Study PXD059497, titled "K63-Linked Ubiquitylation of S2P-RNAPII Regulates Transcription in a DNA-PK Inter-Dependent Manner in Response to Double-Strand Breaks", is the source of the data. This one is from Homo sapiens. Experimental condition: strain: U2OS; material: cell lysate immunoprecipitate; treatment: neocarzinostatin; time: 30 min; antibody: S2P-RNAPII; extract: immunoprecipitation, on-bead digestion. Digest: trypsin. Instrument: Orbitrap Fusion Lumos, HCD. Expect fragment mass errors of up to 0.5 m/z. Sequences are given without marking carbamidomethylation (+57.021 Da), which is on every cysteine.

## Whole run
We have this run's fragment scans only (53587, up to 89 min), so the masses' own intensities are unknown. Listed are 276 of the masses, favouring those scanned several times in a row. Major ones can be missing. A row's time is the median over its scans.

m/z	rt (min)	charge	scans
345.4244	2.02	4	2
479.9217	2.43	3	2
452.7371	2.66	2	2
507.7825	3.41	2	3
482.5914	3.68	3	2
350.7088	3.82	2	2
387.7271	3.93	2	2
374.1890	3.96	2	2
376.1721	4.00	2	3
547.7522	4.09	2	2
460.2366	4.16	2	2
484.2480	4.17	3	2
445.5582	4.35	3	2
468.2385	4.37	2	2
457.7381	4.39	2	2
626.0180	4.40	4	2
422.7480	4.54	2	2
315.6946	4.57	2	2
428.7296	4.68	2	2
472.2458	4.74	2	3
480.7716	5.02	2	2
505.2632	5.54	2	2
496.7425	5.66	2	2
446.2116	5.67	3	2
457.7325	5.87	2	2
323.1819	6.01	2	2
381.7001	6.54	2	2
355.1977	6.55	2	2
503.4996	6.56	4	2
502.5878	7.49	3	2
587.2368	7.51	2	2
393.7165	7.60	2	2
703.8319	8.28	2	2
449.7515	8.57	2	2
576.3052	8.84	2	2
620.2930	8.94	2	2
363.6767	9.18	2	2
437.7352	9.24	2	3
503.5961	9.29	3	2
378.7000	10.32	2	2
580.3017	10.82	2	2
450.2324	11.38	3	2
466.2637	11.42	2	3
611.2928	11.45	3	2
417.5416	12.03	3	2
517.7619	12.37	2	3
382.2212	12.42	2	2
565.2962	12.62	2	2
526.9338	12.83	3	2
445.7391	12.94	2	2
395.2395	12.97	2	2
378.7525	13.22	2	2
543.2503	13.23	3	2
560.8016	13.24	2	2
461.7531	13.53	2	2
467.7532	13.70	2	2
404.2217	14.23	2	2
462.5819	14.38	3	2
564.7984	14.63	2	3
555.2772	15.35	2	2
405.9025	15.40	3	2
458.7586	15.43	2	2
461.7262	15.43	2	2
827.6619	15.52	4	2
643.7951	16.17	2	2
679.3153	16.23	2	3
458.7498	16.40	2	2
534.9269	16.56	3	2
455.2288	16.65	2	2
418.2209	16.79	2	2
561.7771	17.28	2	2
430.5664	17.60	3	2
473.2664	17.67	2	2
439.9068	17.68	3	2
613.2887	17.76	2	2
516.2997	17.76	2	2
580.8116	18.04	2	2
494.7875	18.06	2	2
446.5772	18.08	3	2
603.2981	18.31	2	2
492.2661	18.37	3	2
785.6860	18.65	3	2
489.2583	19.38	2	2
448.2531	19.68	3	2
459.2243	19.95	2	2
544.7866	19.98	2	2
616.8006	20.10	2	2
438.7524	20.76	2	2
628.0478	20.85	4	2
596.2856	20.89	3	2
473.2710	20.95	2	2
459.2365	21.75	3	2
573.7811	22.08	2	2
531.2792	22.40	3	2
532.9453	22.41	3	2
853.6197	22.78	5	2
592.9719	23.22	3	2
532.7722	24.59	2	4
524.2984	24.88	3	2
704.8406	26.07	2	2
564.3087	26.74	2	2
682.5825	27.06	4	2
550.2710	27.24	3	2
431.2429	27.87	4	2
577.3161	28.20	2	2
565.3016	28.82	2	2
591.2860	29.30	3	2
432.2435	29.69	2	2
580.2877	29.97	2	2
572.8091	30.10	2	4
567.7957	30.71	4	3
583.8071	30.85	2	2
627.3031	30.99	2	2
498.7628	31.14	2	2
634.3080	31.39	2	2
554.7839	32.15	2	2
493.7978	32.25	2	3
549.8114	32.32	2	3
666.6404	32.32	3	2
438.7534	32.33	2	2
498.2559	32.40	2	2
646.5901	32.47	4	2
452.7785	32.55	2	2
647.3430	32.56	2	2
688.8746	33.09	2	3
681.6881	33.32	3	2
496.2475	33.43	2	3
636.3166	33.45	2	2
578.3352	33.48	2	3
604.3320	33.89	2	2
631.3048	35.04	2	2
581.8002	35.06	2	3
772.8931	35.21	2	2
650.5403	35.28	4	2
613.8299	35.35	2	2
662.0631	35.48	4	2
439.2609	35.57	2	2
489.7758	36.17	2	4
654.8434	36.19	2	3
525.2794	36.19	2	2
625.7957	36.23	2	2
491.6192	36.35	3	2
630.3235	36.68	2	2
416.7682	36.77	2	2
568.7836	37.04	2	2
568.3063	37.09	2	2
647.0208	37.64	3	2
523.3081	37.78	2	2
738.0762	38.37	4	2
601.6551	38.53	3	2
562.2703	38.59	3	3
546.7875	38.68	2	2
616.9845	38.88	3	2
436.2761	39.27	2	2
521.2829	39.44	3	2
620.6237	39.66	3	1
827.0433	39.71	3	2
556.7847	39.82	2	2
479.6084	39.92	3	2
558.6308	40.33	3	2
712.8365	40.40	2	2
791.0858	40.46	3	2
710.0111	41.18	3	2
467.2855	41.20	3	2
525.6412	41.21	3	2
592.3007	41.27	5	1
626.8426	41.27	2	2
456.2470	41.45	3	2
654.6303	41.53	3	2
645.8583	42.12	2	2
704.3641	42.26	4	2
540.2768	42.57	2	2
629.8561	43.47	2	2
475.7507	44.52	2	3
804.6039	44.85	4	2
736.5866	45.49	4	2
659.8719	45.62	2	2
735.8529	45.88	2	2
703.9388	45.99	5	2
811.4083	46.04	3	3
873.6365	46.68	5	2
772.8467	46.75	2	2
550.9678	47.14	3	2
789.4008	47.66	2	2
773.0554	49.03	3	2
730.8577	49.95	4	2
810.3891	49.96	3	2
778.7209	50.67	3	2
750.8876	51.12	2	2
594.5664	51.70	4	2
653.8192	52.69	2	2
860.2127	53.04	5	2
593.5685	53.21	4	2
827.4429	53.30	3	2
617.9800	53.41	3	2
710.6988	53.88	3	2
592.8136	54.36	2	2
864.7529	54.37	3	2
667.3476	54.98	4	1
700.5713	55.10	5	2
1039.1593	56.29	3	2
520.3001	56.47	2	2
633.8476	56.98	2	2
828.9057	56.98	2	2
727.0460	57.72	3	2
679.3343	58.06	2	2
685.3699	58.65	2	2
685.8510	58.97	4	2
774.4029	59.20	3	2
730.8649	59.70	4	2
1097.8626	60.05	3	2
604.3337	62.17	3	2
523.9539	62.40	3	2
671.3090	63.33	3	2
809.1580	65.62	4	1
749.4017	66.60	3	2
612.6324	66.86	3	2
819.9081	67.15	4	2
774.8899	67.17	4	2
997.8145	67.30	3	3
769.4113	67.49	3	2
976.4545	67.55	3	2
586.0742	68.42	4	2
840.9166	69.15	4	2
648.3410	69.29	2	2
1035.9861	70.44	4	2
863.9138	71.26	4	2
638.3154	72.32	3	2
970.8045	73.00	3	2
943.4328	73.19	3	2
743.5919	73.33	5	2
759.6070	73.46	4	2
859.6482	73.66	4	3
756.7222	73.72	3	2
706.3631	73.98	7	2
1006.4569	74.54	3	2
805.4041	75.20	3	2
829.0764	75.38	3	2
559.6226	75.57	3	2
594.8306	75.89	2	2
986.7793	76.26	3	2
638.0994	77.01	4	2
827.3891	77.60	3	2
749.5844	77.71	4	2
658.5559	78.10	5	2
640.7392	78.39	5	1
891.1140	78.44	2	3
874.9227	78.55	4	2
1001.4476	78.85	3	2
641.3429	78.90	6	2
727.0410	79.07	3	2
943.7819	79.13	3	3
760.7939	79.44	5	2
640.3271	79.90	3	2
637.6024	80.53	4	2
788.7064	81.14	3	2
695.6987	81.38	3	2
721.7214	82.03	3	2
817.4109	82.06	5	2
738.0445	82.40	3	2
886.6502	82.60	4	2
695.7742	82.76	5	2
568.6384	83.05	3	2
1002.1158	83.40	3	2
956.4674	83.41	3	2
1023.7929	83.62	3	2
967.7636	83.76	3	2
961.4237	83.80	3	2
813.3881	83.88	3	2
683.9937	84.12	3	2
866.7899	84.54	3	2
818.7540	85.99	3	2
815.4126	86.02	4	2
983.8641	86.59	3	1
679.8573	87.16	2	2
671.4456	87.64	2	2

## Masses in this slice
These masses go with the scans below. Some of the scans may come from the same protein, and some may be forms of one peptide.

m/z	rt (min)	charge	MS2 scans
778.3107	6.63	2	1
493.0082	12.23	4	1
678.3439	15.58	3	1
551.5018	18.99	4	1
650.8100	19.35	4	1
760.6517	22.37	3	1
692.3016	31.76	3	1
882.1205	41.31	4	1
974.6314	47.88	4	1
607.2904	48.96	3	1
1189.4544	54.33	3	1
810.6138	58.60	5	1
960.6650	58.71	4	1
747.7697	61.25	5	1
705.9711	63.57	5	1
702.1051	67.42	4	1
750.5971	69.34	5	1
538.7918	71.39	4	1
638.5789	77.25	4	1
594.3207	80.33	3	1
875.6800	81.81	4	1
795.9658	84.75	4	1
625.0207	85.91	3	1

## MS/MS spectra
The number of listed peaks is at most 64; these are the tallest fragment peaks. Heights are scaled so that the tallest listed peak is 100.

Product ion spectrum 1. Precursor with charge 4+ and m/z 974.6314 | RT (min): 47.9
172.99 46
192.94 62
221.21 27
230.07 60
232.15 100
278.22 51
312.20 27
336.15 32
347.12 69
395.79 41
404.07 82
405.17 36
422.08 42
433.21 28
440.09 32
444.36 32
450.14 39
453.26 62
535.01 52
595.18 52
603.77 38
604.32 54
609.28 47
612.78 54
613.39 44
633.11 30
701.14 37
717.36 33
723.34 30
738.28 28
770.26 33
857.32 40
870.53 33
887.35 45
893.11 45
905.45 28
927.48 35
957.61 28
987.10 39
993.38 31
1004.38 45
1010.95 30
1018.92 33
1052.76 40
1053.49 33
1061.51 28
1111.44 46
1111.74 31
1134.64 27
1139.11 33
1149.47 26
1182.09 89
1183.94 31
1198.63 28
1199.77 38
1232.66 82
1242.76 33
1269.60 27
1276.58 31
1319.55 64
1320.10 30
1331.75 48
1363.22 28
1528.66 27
Assignments: y2 +GR at 232.15; y3 +D at 347.12; y7 at 905.45; y18^2 at 1061.51; y23^3 at 893.11; b3 +GGD at 230.07; b5 +GY at 450.14; b18^2 at 887.35; b22^2 at 1111.44; b5-NH3 at 433.21; b25-H2O^2 at 1269.60; y9-H2O or y31^3 at 1149.47
Peptide call: GGDGYDGGYGGFDDYGGYNNYGYGNDGFDDRMRDGR at M+1
Chance of being right: 90%
Source protein: Heterogeneous nuclear ribonucleoprotein H3 (HNRNPH3, P31942)

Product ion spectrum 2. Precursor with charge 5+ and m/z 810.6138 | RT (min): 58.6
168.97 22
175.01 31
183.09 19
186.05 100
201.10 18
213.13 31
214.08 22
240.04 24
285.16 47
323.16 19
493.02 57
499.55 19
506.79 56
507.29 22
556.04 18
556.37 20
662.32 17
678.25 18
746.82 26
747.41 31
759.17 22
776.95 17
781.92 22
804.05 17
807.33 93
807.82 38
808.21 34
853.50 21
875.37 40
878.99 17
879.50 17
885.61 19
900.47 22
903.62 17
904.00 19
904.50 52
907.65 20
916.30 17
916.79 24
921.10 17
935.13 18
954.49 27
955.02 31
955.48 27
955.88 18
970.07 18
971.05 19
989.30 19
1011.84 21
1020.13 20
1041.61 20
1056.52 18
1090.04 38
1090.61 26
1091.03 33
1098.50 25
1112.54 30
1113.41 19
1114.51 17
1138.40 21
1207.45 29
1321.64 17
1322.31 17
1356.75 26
Assignments: y1 +R at 175.01; y12^2 at 746.82; y16^2 at 904.00; y20^2 at 1090.04; y24^2 at 1321.64; b2 +AN at 186.05; b3 +V at 285.16; b17^2 at 935.13; b31^3 at 1098.50; b2-NH3 at 168.97; y15^2 or y24-H2O^3 at 875.37; y17^2 or y26-H2O^3 at 954.49
Peptide call: ANVMSSQLHSLTHFSDISALTGGTVHLDEDQNPIKKR at M+2
Chance of being right: 85%
Lower-ranked matches: other (prob. 15%)
Source protein: Neuroguidin (NGDN, Q8NEJ9)

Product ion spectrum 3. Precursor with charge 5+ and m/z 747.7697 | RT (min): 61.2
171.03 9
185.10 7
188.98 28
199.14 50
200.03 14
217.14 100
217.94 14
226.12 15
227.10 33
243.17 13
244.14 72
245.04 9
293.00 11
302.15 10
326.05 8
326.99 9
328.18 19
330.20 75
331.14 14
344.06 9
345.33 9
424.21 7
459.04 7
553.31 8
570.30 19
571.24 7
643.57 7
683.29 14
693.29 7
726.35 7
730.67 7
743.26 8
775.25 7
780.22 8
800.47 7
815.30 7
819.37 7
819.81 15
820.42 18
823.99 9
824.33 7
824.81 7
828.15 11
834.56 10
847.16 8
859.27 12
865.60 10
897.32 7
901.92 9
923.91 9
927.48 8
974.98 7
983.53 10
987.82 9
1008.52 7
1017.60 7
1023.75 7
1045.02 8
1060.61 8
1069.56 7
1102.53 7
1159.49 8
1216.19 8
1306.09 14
Assignments: y2 +PK at 244.14; y3 +T at 345.33; y16^2 at 923.91; y18^2 +NK at 1045.02; y19^2 +D at 1102.53; y20^2 +N at 1159.49; y22^2 +YE at 1306.09; b2 +SE at 217.14; b3 +I at 330.20; b14^2 at 823.99; y2-H2O at 226.12; y2-NH3 at 227.10; y3-NH3 at 328.18; b2-H2O at 199.14; a2 at 188.98; a3 at 302.15
Peptide call: SEIIPETNQIYENDNKGVHDLEKDNFFSLTPK
Chance of being right: 90%
Source protein: Shugoshin 2 (SGO2, Q562F6)

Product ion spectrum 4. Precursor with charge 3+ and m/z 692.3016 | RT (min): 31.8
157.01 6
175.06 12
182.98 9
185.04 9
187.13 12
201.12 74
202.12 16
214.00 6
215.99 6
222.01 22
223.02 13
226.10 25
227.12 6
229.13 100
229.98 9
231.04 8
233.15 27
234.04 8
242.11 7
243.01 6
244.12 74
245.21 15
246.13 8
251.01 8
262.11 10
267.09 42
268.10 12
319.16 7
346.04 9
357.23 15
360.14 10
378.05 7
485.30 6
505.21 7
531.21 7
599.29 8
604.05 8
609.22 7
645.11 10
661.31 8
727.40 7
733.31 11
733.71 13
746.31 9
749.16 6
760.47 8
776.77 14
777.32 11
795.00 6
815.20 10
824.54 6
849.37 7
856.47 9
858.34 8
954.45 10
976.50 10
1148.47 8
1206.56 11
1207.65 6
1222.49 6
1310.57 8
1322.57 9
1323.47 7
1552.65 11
Assignments: y2 +PK at 244.12; y3 +L at 357.23; y4 +K at 485.30; y5 +N at 599.29; y6 +F at 746.31; y8 +DD at 976.50; y10 +DD at 1206.56; y10^2 at 604.05; y11^2 +D at 661.31; y13^2 +GS at 733.71; y14 +S at 1552.65; y14^2 at 776.77; y15^2 +Y at 858.34; b2 +VE at 229.13; b3 +M at 360.14; b4^2 +Y at 262.11; y2-H2O at 226.10; y15-H2O^2 at 849.37; b4-H2O at 505.21; a2 at 201.12; y10+i at 1207.65
Peptide call: VEMYSGSDDDDDFNKLPK
Chance of being right: 99%
Source protein: Eukaryotic translation initiation factor 5B (EIF5B, O60841)

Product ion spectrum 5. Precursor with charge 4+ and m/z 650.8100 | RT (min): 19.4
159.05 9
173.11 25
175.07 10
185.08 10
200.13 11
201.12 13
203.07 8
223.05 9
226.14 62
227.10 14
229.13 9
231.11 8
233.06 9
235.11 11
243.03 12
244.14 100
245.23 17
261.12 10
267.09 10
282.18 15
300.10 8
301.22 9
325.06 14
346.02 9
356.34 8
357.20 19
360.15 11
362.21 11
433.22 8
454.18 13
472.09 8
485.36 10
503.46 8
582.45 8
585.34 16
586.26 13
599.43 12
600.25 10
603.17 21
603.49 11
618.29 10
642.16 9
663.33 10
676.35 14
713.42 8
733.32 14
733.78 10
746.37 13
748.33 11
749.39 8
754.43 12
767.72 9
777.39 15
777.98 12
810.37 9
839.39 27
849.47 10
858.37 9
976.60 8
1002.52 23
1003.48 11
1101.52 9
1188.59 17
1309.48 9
Relative to scan 4, the neutral mass is about 525.33 Da heavier. The peaks in common include scan 4's y2, y3, y4, y5, y8, y13^2 and y15^2. Moved by the same mass: scan 4's b2 to 754.43 (b7 here).
Assignments: y2 +PK at 244.14; y3 +L at 357.20; y4 +K at 485.36; y5 +N at 599.43; y8 +DDF at 976.60; y13^2 at 733.32; y15^2 +YS at 858.37; y21^3 at 810.37; b2 +TA at 173.11; b3 +K at 301.22; b7 at 754.43; y2-H2O at 226.14; y6 or b14-H2O^2 at 746.37
Peptide call: TAKPKVEMYSGSDDDDDFNKLPK
Chance of being right: 99%
Source protein: Eukaryotic translation initiation factor 5B (EIF5B, O60841)

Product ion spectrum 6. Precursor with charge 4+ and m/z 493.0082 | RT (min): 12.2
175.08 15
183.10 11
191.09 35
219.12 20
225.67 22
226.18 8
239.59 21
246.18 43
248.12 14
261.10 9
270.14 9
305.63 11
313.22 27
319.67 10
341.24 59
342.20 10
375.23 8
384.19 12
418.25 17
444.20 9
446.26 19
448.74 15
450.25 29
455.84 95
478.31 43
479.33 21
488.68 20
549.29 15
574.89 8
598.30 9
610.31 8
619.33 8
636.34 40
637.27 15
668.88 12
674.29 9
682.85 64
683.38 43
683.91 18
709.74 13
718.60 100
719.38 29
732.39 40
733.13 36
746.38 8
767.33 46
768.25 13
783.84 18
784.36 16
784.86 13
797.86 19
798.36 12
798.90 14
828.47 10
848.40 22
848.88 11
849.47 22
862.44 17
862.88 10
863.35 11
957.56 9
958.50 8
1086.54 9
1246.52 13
Assignments: y2 +VK at 246.18; y3 +E at 375.23; y12^2 at 746.38; b2 +RL at 270.14; b3 +A at 341.24; b4 +H at 478.31; b5^2 +C at 319.67; b6 +E at 767.33; b6^2 at 384.19; b7^2 +E at 448.74; b11^2 at 682.85; b11^3 at 455.84; b12^2 +V at 732.39; b13^2 +M at 797.86; b14^2 +E at 862.44; a3 at 313.22; b6+i at 768.25
Peptide call: RLAHCEELRAQVMEVK
Chance of being right: 99%
Source protein: Eukaryotic translation initiation factor 5B (EIF5B, O60841)

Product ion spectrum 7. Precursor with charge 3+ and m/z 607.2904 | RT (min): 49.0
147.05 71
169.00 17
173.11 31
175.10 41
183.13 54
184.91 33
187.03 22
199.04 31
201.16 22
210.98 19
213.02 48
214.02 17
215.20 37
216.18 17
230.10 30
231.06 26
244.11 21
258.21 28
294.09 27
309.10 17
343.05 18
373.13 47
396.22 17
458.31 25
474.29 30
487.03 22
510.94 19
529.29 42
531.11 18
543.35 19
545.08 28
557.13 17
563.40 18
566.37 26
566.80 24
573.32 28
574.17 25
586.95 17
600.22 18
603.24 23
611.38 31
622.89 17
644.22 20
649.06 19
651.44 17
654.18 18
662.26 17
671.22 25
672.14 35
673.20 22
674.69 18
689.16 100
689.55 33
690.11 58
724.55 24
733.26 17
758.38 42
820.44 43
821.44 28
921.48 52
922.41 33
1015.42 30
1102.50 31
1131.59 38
Assignments: y1 +K at 147.05; y4 +DVL at 474.29; y6 +MK at 733.26; y7 +S at 820.44; y8 +T at 921.48; y10 +PL at 1131.59; y10^2 at 566.37; y13^2 +NSD at 724.55; b2 +CP at 258.21; b3 +D at 373.13; b4 +N at 487.03; b6 +SD at 689.16; b5-NH3 at 557.13; b6-H2O at 671.22; b6-NH3 at 672.14; a2 at 230.10; y7+i at 821.44; y8+i at 922.41
Peptide call: CPDNSDPLTSMKDVLK
Chance of being right: 99%
Source protein: Unconventional myosin-IXb (MYO9B, Q13459)

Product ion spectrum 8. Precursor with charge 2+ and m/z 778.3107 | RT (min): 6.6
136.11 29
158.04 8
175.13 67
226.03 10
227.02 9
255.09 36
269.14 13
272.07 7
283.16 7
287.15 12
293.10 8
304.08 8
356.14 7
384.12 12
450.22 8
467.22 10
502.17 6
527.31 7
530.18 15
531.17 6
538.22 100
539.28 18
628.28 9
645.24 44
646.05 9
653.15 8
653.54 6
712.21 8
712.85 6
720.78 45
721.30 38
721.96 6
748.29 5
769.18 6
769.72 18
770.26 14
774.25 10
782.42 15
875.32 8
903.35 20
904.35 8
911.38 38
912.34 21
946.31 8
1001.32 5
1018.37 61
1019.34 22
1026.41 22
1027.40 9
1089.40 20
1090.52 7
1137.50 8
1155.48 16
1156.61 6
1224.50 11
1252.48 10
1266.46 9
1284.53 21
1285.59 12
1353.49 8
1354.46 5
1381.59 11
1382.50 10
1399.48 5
Assignments: y1 +R at 175.13; y2 +E at 304.08; y3 +Y at 467.22; y4 +A at 538.22; y5 +D at 653.15; y6 +E at 782.42; y7 +E at 911.38; y8 +D at 1026.41; y9 +E at 1155.48; y10 +E at 1284.53; y11^2 +R at 720.78; b2 +DR at 272.07; b4 +EE at 530.18; b5 +D at 645.24; b6 +E at 774.25; b7 +E at 903.35; b8 +D at 1018.37; b9 +A at 1089.40; b10 +Y at 1252.48; b11 +E at 1381.59; y1-NH3 at 158.04; y2-NH3 at 287.15; y3-NH3 at 450.22; y9-H2O at 1137.50; y10-H2O at 1266.46; b2-NH3 at 255.09; b3-NH3 at 384.12; b5-NH3 at 628.28; b8-NH3 at 1001.32; a4 at 502.17; a7 at 875.32; a10 at 1224.50; a11 at 1353.49; precursor-NH3^2 at 770.26; imm(Y) at 136.11; b4+i at 531.17; y4+i at 539.28; b5+i at 646.05; b7+i at 904.35; y7+i at 912.34; b8+i at 1019.34; y8+i at 1027.40; b9+i at 1090.52; y9+i at 1156.61; y10+i at 1285.59; b11+i at 1382.50
Peptide call: DREEDEEDAYER
Chance of being right: 99%
Source protein: RNA-binding protein 25 (RBM25, P49756)

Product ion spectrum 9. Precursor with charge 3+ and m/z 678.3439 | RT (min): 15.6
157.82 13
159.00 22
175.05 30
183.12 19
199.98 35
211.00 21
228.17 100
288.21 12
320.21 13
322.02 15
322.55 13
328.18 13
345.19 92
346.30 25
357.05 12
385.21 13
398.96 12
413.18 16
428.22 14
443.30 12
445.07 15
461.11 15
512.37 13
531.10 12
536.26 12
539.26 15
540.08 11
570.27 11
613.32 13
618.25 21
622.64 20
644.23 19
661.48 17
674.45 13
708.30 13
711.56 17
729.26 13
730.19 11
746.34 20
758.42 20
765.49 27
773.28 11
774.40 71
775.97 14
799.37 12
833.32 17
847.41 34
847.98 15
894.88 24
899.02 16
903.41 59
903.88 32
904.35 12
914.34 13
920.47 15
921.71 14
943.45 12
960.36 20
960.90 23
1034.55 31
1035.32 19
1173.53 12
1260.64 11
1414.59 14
Assignments: y1 +R at 175.05; y2 +L at 288.21; y3 +G at 345.19; y6 +SAD at 618.25; y7 +Q at 746.34; y8 +S at 833.32; y9 +S at 920.47; y10 +N at 1034.55; y14^2 at 765.49; y16^2 +IY at 903.41; y17^2 +N at 960.90; b2 +LN at 228.17; b6 at 774.40; b11^2 at 644.23; b12^2 +Q at 708.30; y3-NH3 at 328.18; a2 at 199.98
Peptide call: LNIYRNPQNSSQSADGLR
Chance of being right: 99%
Source protein: Splicing factor U2AF 35 kDa subunit (U2AF1, Q01081)

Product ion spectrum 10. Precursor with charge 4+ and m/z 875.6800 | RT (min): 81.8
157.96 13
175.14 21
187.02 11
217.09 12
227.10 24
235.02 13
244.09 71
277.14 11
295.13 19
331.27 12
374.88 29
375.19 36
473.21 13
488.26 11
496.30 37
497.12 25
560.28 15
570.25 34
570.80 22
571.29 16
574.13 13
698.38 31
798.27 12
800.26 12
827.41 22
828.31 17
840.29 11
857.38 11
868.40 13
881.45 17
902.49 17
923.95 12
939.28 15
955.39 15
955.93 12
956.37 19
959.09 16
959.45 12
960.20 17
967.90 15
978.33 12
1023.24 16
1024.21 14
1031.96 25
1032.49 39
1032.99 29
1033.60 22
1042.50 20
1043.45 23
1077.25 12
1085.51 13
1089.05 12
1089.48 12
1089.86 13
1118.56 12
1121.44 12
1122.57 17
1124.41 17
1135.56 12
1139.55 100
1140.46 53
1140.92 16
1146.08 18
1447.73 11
Assignments: y1 +R at 175.14; y4 +SHP at 496.30; y6 +SD at 698.38; y7 +E at 827.41; y8 +Q at 955.39; y9 +S at 1042.50; y10 +P at 1139.55; y10^2 at 570.25; b2 +DQ at 244.09; b3 +M at 375.19; b4 +I at 488.26; b8 at 857.38; b10 +EV at 1085.51; b16^2 at 923.95; b18^2 +SE at 1032.49; b20^2 +LN at 1146.08; y10-NH3 at 1122.57; b2-NH3 at 227.10; b18-H2O^2 at 1023.24; y10+i at 1140.46
Peptide call: DQMIKGAIEVLIREYSSELNAPSQESDSHPR
Chance of being right: 99%
Source protein: RNA-binding protein 25 (RBM25, P49756)

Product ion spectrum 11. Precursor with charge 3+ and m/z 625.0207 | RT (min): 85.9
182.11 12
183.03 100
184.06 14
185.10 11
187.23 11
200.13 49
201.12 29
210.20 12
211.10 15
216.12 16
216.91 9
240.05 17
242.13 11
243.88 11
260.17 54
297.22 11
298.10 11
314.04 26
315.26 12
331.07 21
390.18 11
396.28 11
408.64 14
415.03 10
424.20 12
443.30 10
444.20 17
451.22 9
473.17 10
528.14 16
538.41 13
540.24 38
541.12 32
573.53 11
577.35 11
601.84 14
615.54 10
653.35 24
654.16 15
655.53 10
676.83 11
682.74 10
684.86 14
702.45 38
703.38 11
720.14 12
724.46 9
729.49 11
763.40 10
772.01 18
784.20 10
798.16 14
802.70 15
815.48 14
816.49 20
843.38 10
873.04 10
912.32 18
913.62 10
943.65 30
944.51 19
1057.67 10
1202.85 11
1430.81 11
Assignments: y2 +LK at 260.17; y3^2 +I at 187.23; y4^2 +L at 243.88; y5 +S at 573.53; y6 +E at 702.45; y7 +L at 815.48; y8 +K at 943.65; y10 +MQ at 1202.85; y10^2 at 601.84; y12 +DL at 1430.81; y15^2 +VSQ at 873.04; b4 at 443.30; b2-H2O at 210.20; b2-NH3 at 211.10; b3-H2O at 297.22; b5-H2O at 540.24; b6-H2O at 653.35; b10-H2O^2 at 577.35; a2 at 200.13; y6+i at 703.38; y8+i at 944.51
Peptide call: QVSQDLMQKLESLILK
Chance of being right: 99%
Source protein: FAST kinase domain-containing protein 5, mitochondrial (FASTKD5, Q7L8L6)

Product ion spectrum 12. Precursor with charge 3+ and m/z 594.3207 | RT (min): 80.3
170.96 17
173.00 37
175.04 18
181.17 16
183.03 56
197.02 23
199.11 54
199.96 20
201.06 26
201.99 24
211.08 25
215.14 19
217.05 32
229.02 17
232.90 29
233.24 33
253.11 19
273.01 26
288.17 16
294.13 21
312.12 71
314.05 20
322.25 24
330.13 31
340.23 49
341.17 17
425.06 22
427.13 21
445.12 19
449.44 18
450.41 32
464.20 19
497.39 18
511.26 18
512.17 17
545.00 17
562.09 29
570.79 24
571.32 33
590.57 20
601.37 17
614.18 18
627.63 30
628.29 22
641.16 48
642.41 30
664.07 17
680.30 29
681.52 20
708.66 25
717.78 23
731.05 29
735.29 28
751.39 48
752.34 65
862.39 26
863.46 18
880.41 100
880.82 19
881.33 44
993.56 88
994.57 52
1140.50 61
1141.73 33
Assignments: y1 +R at 175.04; y2 +F at 322.25; y3 +K at 450.41; y5 +TE at 680.30; y6 +A at 751.39; y7 +E at 880.41; y8 +I at 993.56; y8^2 at 497.39; y9 +F at 1140.50; y9^2 at 570.79; y10^2 +L at 627.63; y12^2 +ES at 735.29; b2 +TP at 199.11; b3 +I at 312.12; y7-H2O at 862.39; b3-H2O or y7^3 at 294.13; y7-H2O+i at 863.46; y8+i at 994.57
Peptide call: TPIESLFIEATEKFR
Chance of being right: 99%
Source protein: Unconventional myosin-IXb (MYO9B, Q13459)

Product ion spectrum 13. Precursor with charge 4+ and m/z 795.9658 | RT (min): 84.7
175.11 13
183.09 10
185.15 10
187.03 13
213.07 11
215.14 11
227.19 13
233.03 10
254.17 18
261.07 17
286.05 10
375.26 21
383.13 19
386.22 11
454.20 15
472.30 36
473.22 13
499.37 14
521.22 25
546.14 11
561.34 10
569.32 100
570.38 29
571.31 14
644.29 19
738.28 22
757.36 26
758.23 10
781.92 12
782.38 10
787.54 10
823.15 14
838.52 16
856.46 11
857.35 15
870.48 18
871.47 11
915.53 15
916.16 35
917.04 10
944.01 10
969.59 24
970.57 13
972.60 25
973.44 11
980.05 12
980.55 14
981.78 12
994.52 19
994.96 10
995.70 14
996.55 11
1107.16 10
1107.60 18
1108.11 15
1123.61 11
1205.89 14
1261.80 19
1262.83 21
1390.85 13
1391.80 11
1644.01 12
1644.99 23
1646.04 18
Assignments: y3 +PMK at 375.26; y4 +P at 472.30; y5 +P at 569.32; y10^2 at 561.34; y15^2 at 838.52; y17^2 +GP at 915.53; y18^2 +E at 980.05; y21^3 +PGV at 738.28; b6 at 644.29; b7 +I at 757.36; b8 +I at 870.48; b9 +V at 969.59; b11 +PG at 1123.61; b14-H2O at 1390.85; y4+i at 473.22; y5+i at 570.38; b7+i at 758.23; b8+i at 871.47; b9+i at 970.57; b14-H2O+i at 1391.80
Peptide call: LKEGDTIIVPGVEGPIVTQIRGLLLPPPMK
Chance of being right: 99%
Source protein: Eukaryotic translation initiation factor 5B (EIF5B, O60841)

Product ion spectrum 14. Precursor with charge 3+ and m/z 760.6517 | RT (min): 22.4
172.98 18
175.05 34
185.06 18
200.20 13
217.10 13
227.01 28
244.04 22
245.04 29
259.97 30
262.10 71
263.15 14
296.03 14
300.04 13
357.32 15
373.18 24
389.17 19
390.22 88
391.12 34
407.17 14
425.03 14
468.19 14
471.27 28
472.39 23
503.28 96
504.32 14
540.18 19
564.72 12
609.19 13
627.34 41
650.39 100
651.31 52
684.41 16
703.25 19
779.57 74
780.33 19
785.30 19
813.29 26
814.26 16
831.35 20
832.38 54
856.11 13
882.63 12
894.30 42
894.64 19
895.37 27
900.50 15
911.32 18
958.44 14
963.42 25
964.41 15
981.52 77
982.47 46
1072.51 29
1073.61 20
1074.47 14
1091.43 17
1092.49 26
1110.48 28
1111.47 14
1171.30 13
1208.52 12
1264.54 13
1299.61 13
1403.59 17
Assignments: y1 +R at 175.05; y2 +S at 262.10; y3 +Q at 390.22; y4 +L at 503.28; y5 +F at 650.39; y6 +E at 779.57; y8 +SD at 981.52; y9 +E at 1110.48; b2 +SR at 244.04; b3 +I at 357.32; b4 +N at 471.27; b8 at 911.32; b12 at 1299.61; y3-NH3 at 373.18; y8-H2O at 963.42; y9-H2O at 1092.49; y10-NH3 at 1208.52; y11-H2O at 1264.54; b5-H3PO4 at 540.18; b6-H3PO4 at 627.34; b7-H3PO4 at 684.41; b8-H3PO4^2 at 407.17; b9-H3PO4 at 900.50; b11-H3PO4 at 1072.51; b14-H3PO4 at 1403.59; y7 or b8-NH3 at 894.30; y4+i at 504.32; y5+i at 651.31; y8+i at 982.47; b11-H3PO4+i at 1073.61; y9+i at 1111.47
Peptide call: SRINS(+79.97)SGESGDESDEFLQSR
Chance of being right: 55%
Lower-ranked matches: SRINSS(+79.97)GESGDESDEFLQSR (prob. 35%); SRINSSGES(+79.97)GDESDEFLQSR (prob. 5%)
Source protein: Eukaryotic translation initiation factor 5B (EIF5B, O60841)

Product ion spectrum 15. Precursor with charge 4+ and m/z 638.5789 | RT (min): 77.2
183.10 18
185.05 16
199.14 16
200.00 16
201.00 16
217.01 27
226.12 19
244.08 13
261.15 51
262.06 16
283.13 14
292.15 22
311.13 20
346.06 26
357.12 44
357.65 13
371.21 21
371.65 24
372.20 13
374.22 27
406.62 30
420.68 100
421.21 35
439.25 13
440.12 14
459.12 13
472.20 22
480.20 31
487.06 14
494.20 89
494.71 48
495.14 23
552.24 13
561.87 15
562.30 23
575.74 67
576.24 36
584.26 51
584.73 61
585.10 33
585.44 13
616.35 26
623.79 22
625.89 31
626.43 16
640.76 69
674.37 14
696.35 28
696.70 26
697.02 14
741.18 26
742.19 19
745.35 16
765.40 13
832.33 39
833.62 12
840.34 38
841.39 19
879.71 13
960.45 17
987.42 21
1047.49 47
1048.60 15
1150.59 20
Assignments: y2 +NK at 261.15; y3 +L at 374.22; y5 +EL at 616.35; y6 +E at 745.35; y7 +S at 832.33; y9 +GA at 960.45; y10 +S at 1047.49; b6 at 741.18; b6^2 at 371.21; b7 +V at 840.34; b7^2 at 420.68; b8 +F at 987.42; b8^2 at 494.20; b9 +Y at 1150.59; b9^2 at 575.74; b11^2 +QL at 696.35; b4-H2O at 439.25; b4-NH3 at 440.12; y2-NH3 or y4^2 at 244.08; b7+i at 841.39; y10+i at 1048.60
Peptide call: GERNFHVFYQLLSGASEELLNK
Chance of being right: 99%
Source protein: Unconventional myosin-Ib (MYO1B, O43795)

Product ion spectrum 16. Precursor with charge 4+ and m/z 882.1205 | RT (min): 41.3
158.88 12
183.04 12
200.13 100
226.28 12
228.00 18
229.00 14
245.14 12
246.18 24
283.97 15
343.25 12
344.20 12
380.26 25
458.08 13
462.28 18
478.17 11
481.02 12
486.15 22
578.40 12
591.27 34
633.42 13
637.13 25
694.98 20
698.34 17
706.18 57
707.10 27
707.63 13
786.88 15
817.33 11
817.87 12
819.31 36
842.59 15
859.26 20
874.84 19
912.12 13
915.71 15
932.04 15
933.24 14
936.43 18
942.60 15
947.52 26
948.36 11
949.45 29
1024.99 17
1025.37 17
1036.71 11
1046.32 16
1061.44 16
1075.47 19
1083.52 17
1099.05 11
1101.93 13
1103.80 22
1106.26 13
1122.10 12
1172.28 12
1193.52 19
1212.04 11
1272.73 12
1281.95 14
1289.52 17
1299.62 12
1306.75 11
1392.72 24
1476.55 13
Assignments: y2 +AR at 246.18; y4 +SE at 462.28; y5 +E at 591.27; y6 +D at 706.18; y7 +L at 819.31; y8 +Q at 947.52; y11 +TEE at 1306.75; b2 +NI at 228.00; b3 +D at 343.25; b4 +D at 458.08; b18^2 at 1046.32; b21^3 +QTE at 817.33; a2 at 200.13; a10 at 1075.47; b22^2 or y11-NH3 at 1289.52; y6+i at 707.10; y8+i at 948.36
Peptide call: NIDDASQMDLFHRDSDDDQTEEQLDESEAR at M+1
Chance of being right: 85%
Lower-ranked matches: other (prob. 15%)
Source protein: Claspin (CLSPN, Q9HAW4)

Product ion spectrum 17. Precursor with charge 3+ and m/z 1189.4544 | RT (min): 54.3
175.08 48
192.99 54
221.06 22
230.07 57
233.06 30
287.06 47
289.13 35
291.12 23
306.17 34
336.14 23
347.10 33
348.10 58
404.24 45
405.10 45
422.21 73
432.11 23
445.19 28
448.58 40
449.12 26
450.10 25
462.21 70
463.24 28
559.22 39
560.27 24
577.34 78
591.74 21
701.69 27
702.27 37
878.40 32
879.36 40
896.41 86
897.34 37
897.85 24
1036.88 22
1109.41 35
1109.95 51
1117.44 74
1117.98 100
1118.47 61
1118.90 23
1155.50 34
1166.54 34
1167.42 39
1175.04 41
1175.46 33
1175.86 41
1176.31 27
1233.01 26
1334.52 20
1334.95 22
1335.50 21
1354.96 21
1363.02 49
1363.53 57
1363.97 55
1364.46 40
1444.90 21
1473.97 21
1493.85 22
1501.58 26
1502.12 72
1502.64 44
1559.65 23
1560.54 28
Assignments: y1 +R at 175.08; y2 +M at 306.17; y3 +R at 462.21; y4 +D at 577.34; y7 +GFD at 896.41; y10^2 +GND at 591.74; y12^2 +GY at 701.69; y15^2 +NNY at 897.85; y19^2 at 1117.44; y20^2 +D at 1175.04; y23^2 +GFD at 1334.95; y24^2 +G at 1363.53; y25^2 +Y at 1444.90; y27^2 +GG at 1501.58; b3 +GGD at 230.07; b4 +G at 287.06; y3-NH3 at 445.19; b5-H2O at 432.11; y4^2 or y2-NH3 at 289.13; b18-H2O^2 or y7-H2O at 878.40; y3+i at 463.24; y7+i at 897.34
Peptide call: GGDGYDGGYGGFDDYGGYNNYGYGNDGFDDRMR
Chance of being right: 99%
Source protein: Heterogeneous nuclear ribonucleoprotein H3 (HNRNPH3, P31942)

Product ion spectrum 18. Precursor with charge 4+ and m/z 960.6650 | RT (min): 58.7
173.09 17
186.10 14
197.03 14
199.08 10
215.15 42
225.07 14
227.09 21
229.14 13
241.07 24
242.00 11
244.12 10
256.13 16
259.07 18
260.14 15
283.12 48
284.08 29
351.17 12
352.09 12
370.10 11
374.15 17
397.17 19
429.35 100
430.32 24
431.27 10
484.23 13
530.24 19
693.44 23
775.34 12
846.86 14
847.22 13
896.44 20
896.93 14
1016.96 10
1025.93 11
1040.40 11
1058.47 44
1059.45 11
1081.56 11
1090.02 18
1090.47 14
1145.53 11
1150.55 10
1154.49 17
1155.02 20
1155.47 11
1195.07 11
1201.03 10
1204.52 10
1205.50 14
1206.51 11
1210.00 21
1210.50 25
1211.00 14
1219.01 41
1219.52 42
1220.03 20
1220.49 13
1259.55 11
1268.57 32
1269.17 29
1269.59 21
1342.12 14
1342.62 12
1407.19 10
Assignments: none made
Peptide call: none found

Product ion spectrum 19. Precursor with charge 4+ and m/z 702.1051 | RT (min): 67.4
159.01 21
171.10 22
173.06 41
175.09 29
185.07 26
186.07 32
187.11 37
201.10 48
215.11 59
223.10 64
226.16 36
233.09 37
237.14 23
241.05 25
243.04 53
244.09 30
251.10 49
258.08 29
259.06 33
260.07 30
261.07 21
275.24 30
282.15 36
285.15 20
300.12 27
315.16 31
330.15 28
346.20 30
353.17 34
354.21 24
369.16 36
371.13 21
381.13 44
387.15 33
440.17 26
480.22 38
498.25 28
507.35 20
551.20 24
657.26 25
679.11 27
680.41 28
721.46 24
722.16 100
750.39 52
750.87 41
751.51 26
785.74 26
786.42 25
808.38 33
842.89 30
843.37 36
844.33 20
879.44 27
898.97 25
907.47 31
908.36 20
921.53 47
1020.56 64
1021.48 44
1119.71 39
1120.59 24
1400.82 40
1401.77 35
Assignments: y2 +KK at 275.24; y4 +TM at 507.35; y7 +EAT at 808.38; y8 +L at 921.53; y9 +V at 1020.56; y10 +V at 1119.71; y13 +SGH at 1400.82; y14^2 +V at 750.87; y15^2 +A at 786.42; y16^2 +N at 842.89; y17^2 +E at 907.47; b2 +YS at 251.10; b8 at 879.44; b8^2 at 440.17; b2-H2O at 233.09; b3-H2O at 346.20; a2 at 223.10; y9+i at 1021.48; y10+i at 1120.59; y13+i at 1401.77
Peptide call: YSLEGAEELENAVSGHVVLEATTMKK
Chance of being right: 99%
Source protein: Unconventional myosin-IXb (MYO9B, Q13459)

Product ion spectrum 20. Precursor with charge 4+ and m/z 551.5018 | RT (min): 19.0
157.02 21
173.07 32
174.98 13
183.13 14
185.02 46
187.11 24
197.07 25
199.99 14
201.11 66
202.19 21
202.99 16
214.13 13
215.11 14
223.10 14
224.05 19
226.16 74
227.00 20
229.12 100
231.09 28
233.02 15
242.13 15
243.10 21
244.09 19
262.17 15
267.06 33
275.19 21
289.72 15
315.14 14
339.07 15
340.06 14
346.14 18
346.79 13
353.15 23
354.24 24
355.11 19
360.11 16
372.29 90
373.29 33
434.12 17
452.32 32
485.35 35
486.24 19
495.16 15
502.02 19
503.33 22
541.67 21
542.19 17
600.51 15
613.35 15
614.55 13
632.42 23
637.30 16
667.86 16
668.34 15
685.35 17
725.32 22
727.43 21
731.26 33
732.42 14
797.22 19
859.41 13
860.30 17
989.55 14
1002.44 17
Relative to scan 4, the neutral mass is about 128.10 Da heavier. Shared peaks include scan 4's b2 and b3. Moved by the same mass, divided by the ion's charge: scan 4's y2 to 372.29 (y3 here), y3 to 485.35 (y4 here), y4 to 613.35 (y5 here), y5 to 727.43 (y6 here), y10^2 to 667.86 (y11^2 here).
Assignments: y2 +KK at 275.19; y3 +P at 372.29; y4 +L at 485.35; y5 +K at 613.35; y6 +N at 727.43; y8 +DF at 989.55; y11^2 +DDD at 667.86; y12^2 +D at 725.32; b2 +VE at 229.12; b3 +M at 360.11; b15^2 at 860.30; y3-H2O at 354.24; a2 at 201.11; y3+i at 373.29
Peptide call: VEMYSGSDDDDDFNKLPKK
Chance of being right: 99%
Source protein: Eukaryotic translation initiation factor 5B (EIF5B, O60841)

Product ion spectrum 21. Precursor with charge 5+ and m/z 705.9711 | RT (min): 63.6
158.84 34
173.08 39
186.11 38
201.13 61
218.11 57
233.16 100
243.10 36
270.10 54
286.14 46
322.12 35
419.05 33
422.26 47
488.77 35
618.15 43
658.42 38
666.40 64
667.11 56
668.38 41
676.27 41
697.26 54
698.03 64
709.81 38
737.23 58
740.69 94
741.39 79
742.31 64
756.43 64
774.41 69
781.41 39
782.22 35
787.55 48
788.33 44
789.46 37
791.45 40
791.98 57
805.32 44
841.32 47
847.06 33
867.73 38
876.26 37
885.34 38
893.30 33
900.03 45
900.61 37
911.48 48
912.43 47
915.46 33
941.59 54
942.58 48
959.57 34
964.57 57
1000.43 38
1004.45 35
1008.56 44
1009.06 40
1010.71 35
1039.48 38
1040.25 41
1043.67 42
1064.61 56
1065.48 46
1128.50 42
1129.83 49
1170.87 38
Assignments: y2 +AK at 218.11; y7 at 787.55; y19^2 at 1040.25; b2 +QG at 186.11; b7 at 774.41
Peptide call: QGTPMCVPSKNFVDIGIVTSIEINHKQVDVAK at M+1
Chance of being right: 85%
Lower-ranked matches: other (prob. 15%)
Source protein: Eukaryotic translation initiation factor 5B (EIF5B, O60841)

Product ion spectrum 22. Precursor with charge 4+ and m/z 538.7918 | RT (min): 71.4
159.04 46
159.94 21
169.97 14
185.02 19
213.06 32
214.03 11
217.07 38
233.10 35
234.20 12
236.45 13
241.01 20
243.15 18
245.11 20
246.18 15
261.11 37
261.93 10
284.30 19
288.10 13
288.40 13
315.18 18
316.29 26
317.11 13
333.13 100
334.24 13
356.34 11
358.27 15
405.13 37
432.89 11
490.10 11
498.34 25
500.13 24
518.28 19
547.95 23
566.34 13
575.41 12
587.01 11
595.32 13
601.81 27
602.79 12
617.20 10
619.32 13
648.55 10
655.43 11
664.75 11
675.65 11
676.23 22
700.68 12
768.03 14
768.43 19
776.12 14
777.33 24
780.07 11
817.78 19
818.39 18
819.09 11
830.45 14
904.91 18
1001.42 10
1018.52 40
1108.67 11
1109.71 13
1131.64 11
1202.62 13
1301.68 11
Assignments: y2 +WK at 333.13; y7^2 at 498.34; y8 +I at 1108.67; y9^2 +K at 619.32; y10^2 +N at 676.23; y12^2 +AL at 768.03; y13^2 +V at 817.78; b3 +CPF at 405.13; b4 +I at 518.28; b5 +V at 617.20; y2-H2O at 315.18; b4-H2O at 500.13; imm(W) at 159.04
Peptide call: CPFIVALNKIDRLYDWK at M+1
Chance of being right: 99%
Source protein: Eukaryotic translation initiation factor 5B (EIF5B, O60841)

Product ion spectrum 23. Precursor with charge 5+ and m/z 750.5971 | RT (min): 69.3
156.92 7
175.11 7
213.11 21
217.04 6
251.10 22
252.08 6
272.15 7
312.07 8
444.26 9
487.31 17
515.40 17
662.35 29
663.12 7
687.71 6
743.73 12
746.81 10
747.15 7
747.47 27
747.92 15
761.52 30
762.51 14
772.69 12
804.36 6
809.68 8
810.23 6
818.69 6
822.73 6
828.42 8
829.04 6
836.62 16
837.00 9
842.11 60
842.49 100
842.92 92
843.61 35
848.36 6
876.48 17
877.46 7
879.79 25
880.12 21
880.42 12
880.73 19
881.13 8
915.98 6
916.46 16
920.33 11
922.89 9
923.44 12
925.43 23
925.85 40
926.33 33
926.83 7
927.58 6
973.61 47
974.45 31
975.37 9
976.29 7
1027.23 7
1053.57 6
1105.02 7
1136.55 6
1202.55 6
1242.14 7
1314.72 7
Assignments: y1 +R at 175.11; y2 +P at 272.15; y4 +TA at 444.26; y5 +A at 515.40; y6 +F at 662.35; y7 +V at 761.52; y8 +D at 876.48; y9 +P at 973.61; y9^2 at 487.31; b9 at 1053.57; b14^2 at 828.42; b22^3 at 842.49; b23^3 +L at 880.12; b24^3 +H at 925.85; precursor-H2O^5 at 746.81; y7+i at 762.51; y8+i at 877.46; y9+i at 974.45
Peptide call: RPVQAWVESLRGFEQERVGLADLHPDVFATAPR at M+2
Chance of being right: 90%
Source protein: Large ribosomal subunit protein uL4m (MRPL4, Q9BYD3)

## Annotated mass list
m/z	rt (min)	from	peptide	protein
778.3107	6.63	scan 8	DREEDEEDAYER	RBM25
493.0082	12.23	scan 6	RLAHCEELRAQVMEVK	EIF5B
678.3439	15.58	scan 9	LNIYRNPQNSSQSADGLR	U2AF1
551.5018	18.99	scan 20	VEMYSGSDDDDDFNKLPKK	EIF5B
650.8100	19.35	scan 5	TAKPKVEMYSGSDDDDDFNKLPK	EIF5B
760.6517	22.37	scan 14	SRINS(+79.97)SGESGDESDEFLQSR (site uncertain)	EIF5B
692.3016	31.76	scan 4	VEMYSGSDDDDDFNKLPK	EIF5B
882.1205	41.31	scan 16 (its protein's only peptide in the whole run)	NIDDASQMDLFHRDSDDDQTEEQLDESEAR at M+1	CLSPN (rests on one peptide)
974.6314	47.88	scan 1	GGDGYDGGYGGFDDYGGYNNYGYGNDGFDDRMRDGR at M+1	HNRNPH3
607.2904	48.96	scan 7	CPDNSDPLTSMKDVLK	MYO9B
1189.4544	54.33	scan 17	GGDGYDGGYGGFDDYGGYNNYGYGNDGFDDRMR	HNRNPH3
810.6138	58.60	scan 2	ANVMSSQLHSLTHFSDISALTGGTVHLDEDQNPIKKR at M+2	NGDN
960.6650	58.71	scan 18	no label	-
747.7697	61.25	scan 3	SEIIPETNQIYENDNKGVHDLEKDNFFSLTPK	SGO2
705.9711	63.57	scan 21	QGTPMCVPSKNFVDIGIVTSIEINHKQVDVAK at M+1	EIF5B
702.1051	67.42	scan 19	YSLEGAEELENAVSGHVVLEATTMKK	MYO9B
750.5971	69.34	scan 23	RPVQAWVESLRGFEQERVGLADLHPDVFATAPR at M+2	MRPL4
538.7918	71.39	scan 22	CPFIVALNKIDRLYDWK at M+1	EIF5B
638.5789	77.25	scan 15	GERNFHVFYQLLSGASEELLNK	MYO1B
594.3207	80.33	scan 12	TPIESLFIEATEKFR	MYO9B
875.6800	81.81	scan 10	DQMIKGAIEVLIREYSSELNAPSQESDSHPR	RBM25
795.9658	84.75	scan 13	LKEGDTIIVPGVEGPIVTQIRGLLLPPPMK	EIF5B
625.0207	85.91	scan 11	QVSQDLMQKLESLILK	FASTKD5

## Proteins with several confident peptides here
- Scans 1 and 17: 2 peptides of Heterogeneous nuclear ribonucleoprotein H3 (HNRNPH3, P31942). These scans cover residues 139-174 of its 346 residues.
- Scans 4, 5, 6, 13, 14, 20, 21 and 22: 8 peptides of Eukaryotic translation initiation factor 5B (EIF5B, O60841). These scans cover residues 126-149, 178-197, 749-765, 849-864, 882-911 and 1121-1152 of its 1220 residues.
- Scans 7, 12 and 19: 3 peptides of Unconventional myosin-IXb (MYO9B, Q13459). These scans cover residues 1429-1454, 1530-1544 and 1857-1872 of its 2157 residues.
- Scans 8 and 10: 2 peptides of RNA-binding protein 25 (RBM25, P49756). These scans cover residues 204-234 and 432-443 of its 843 residues.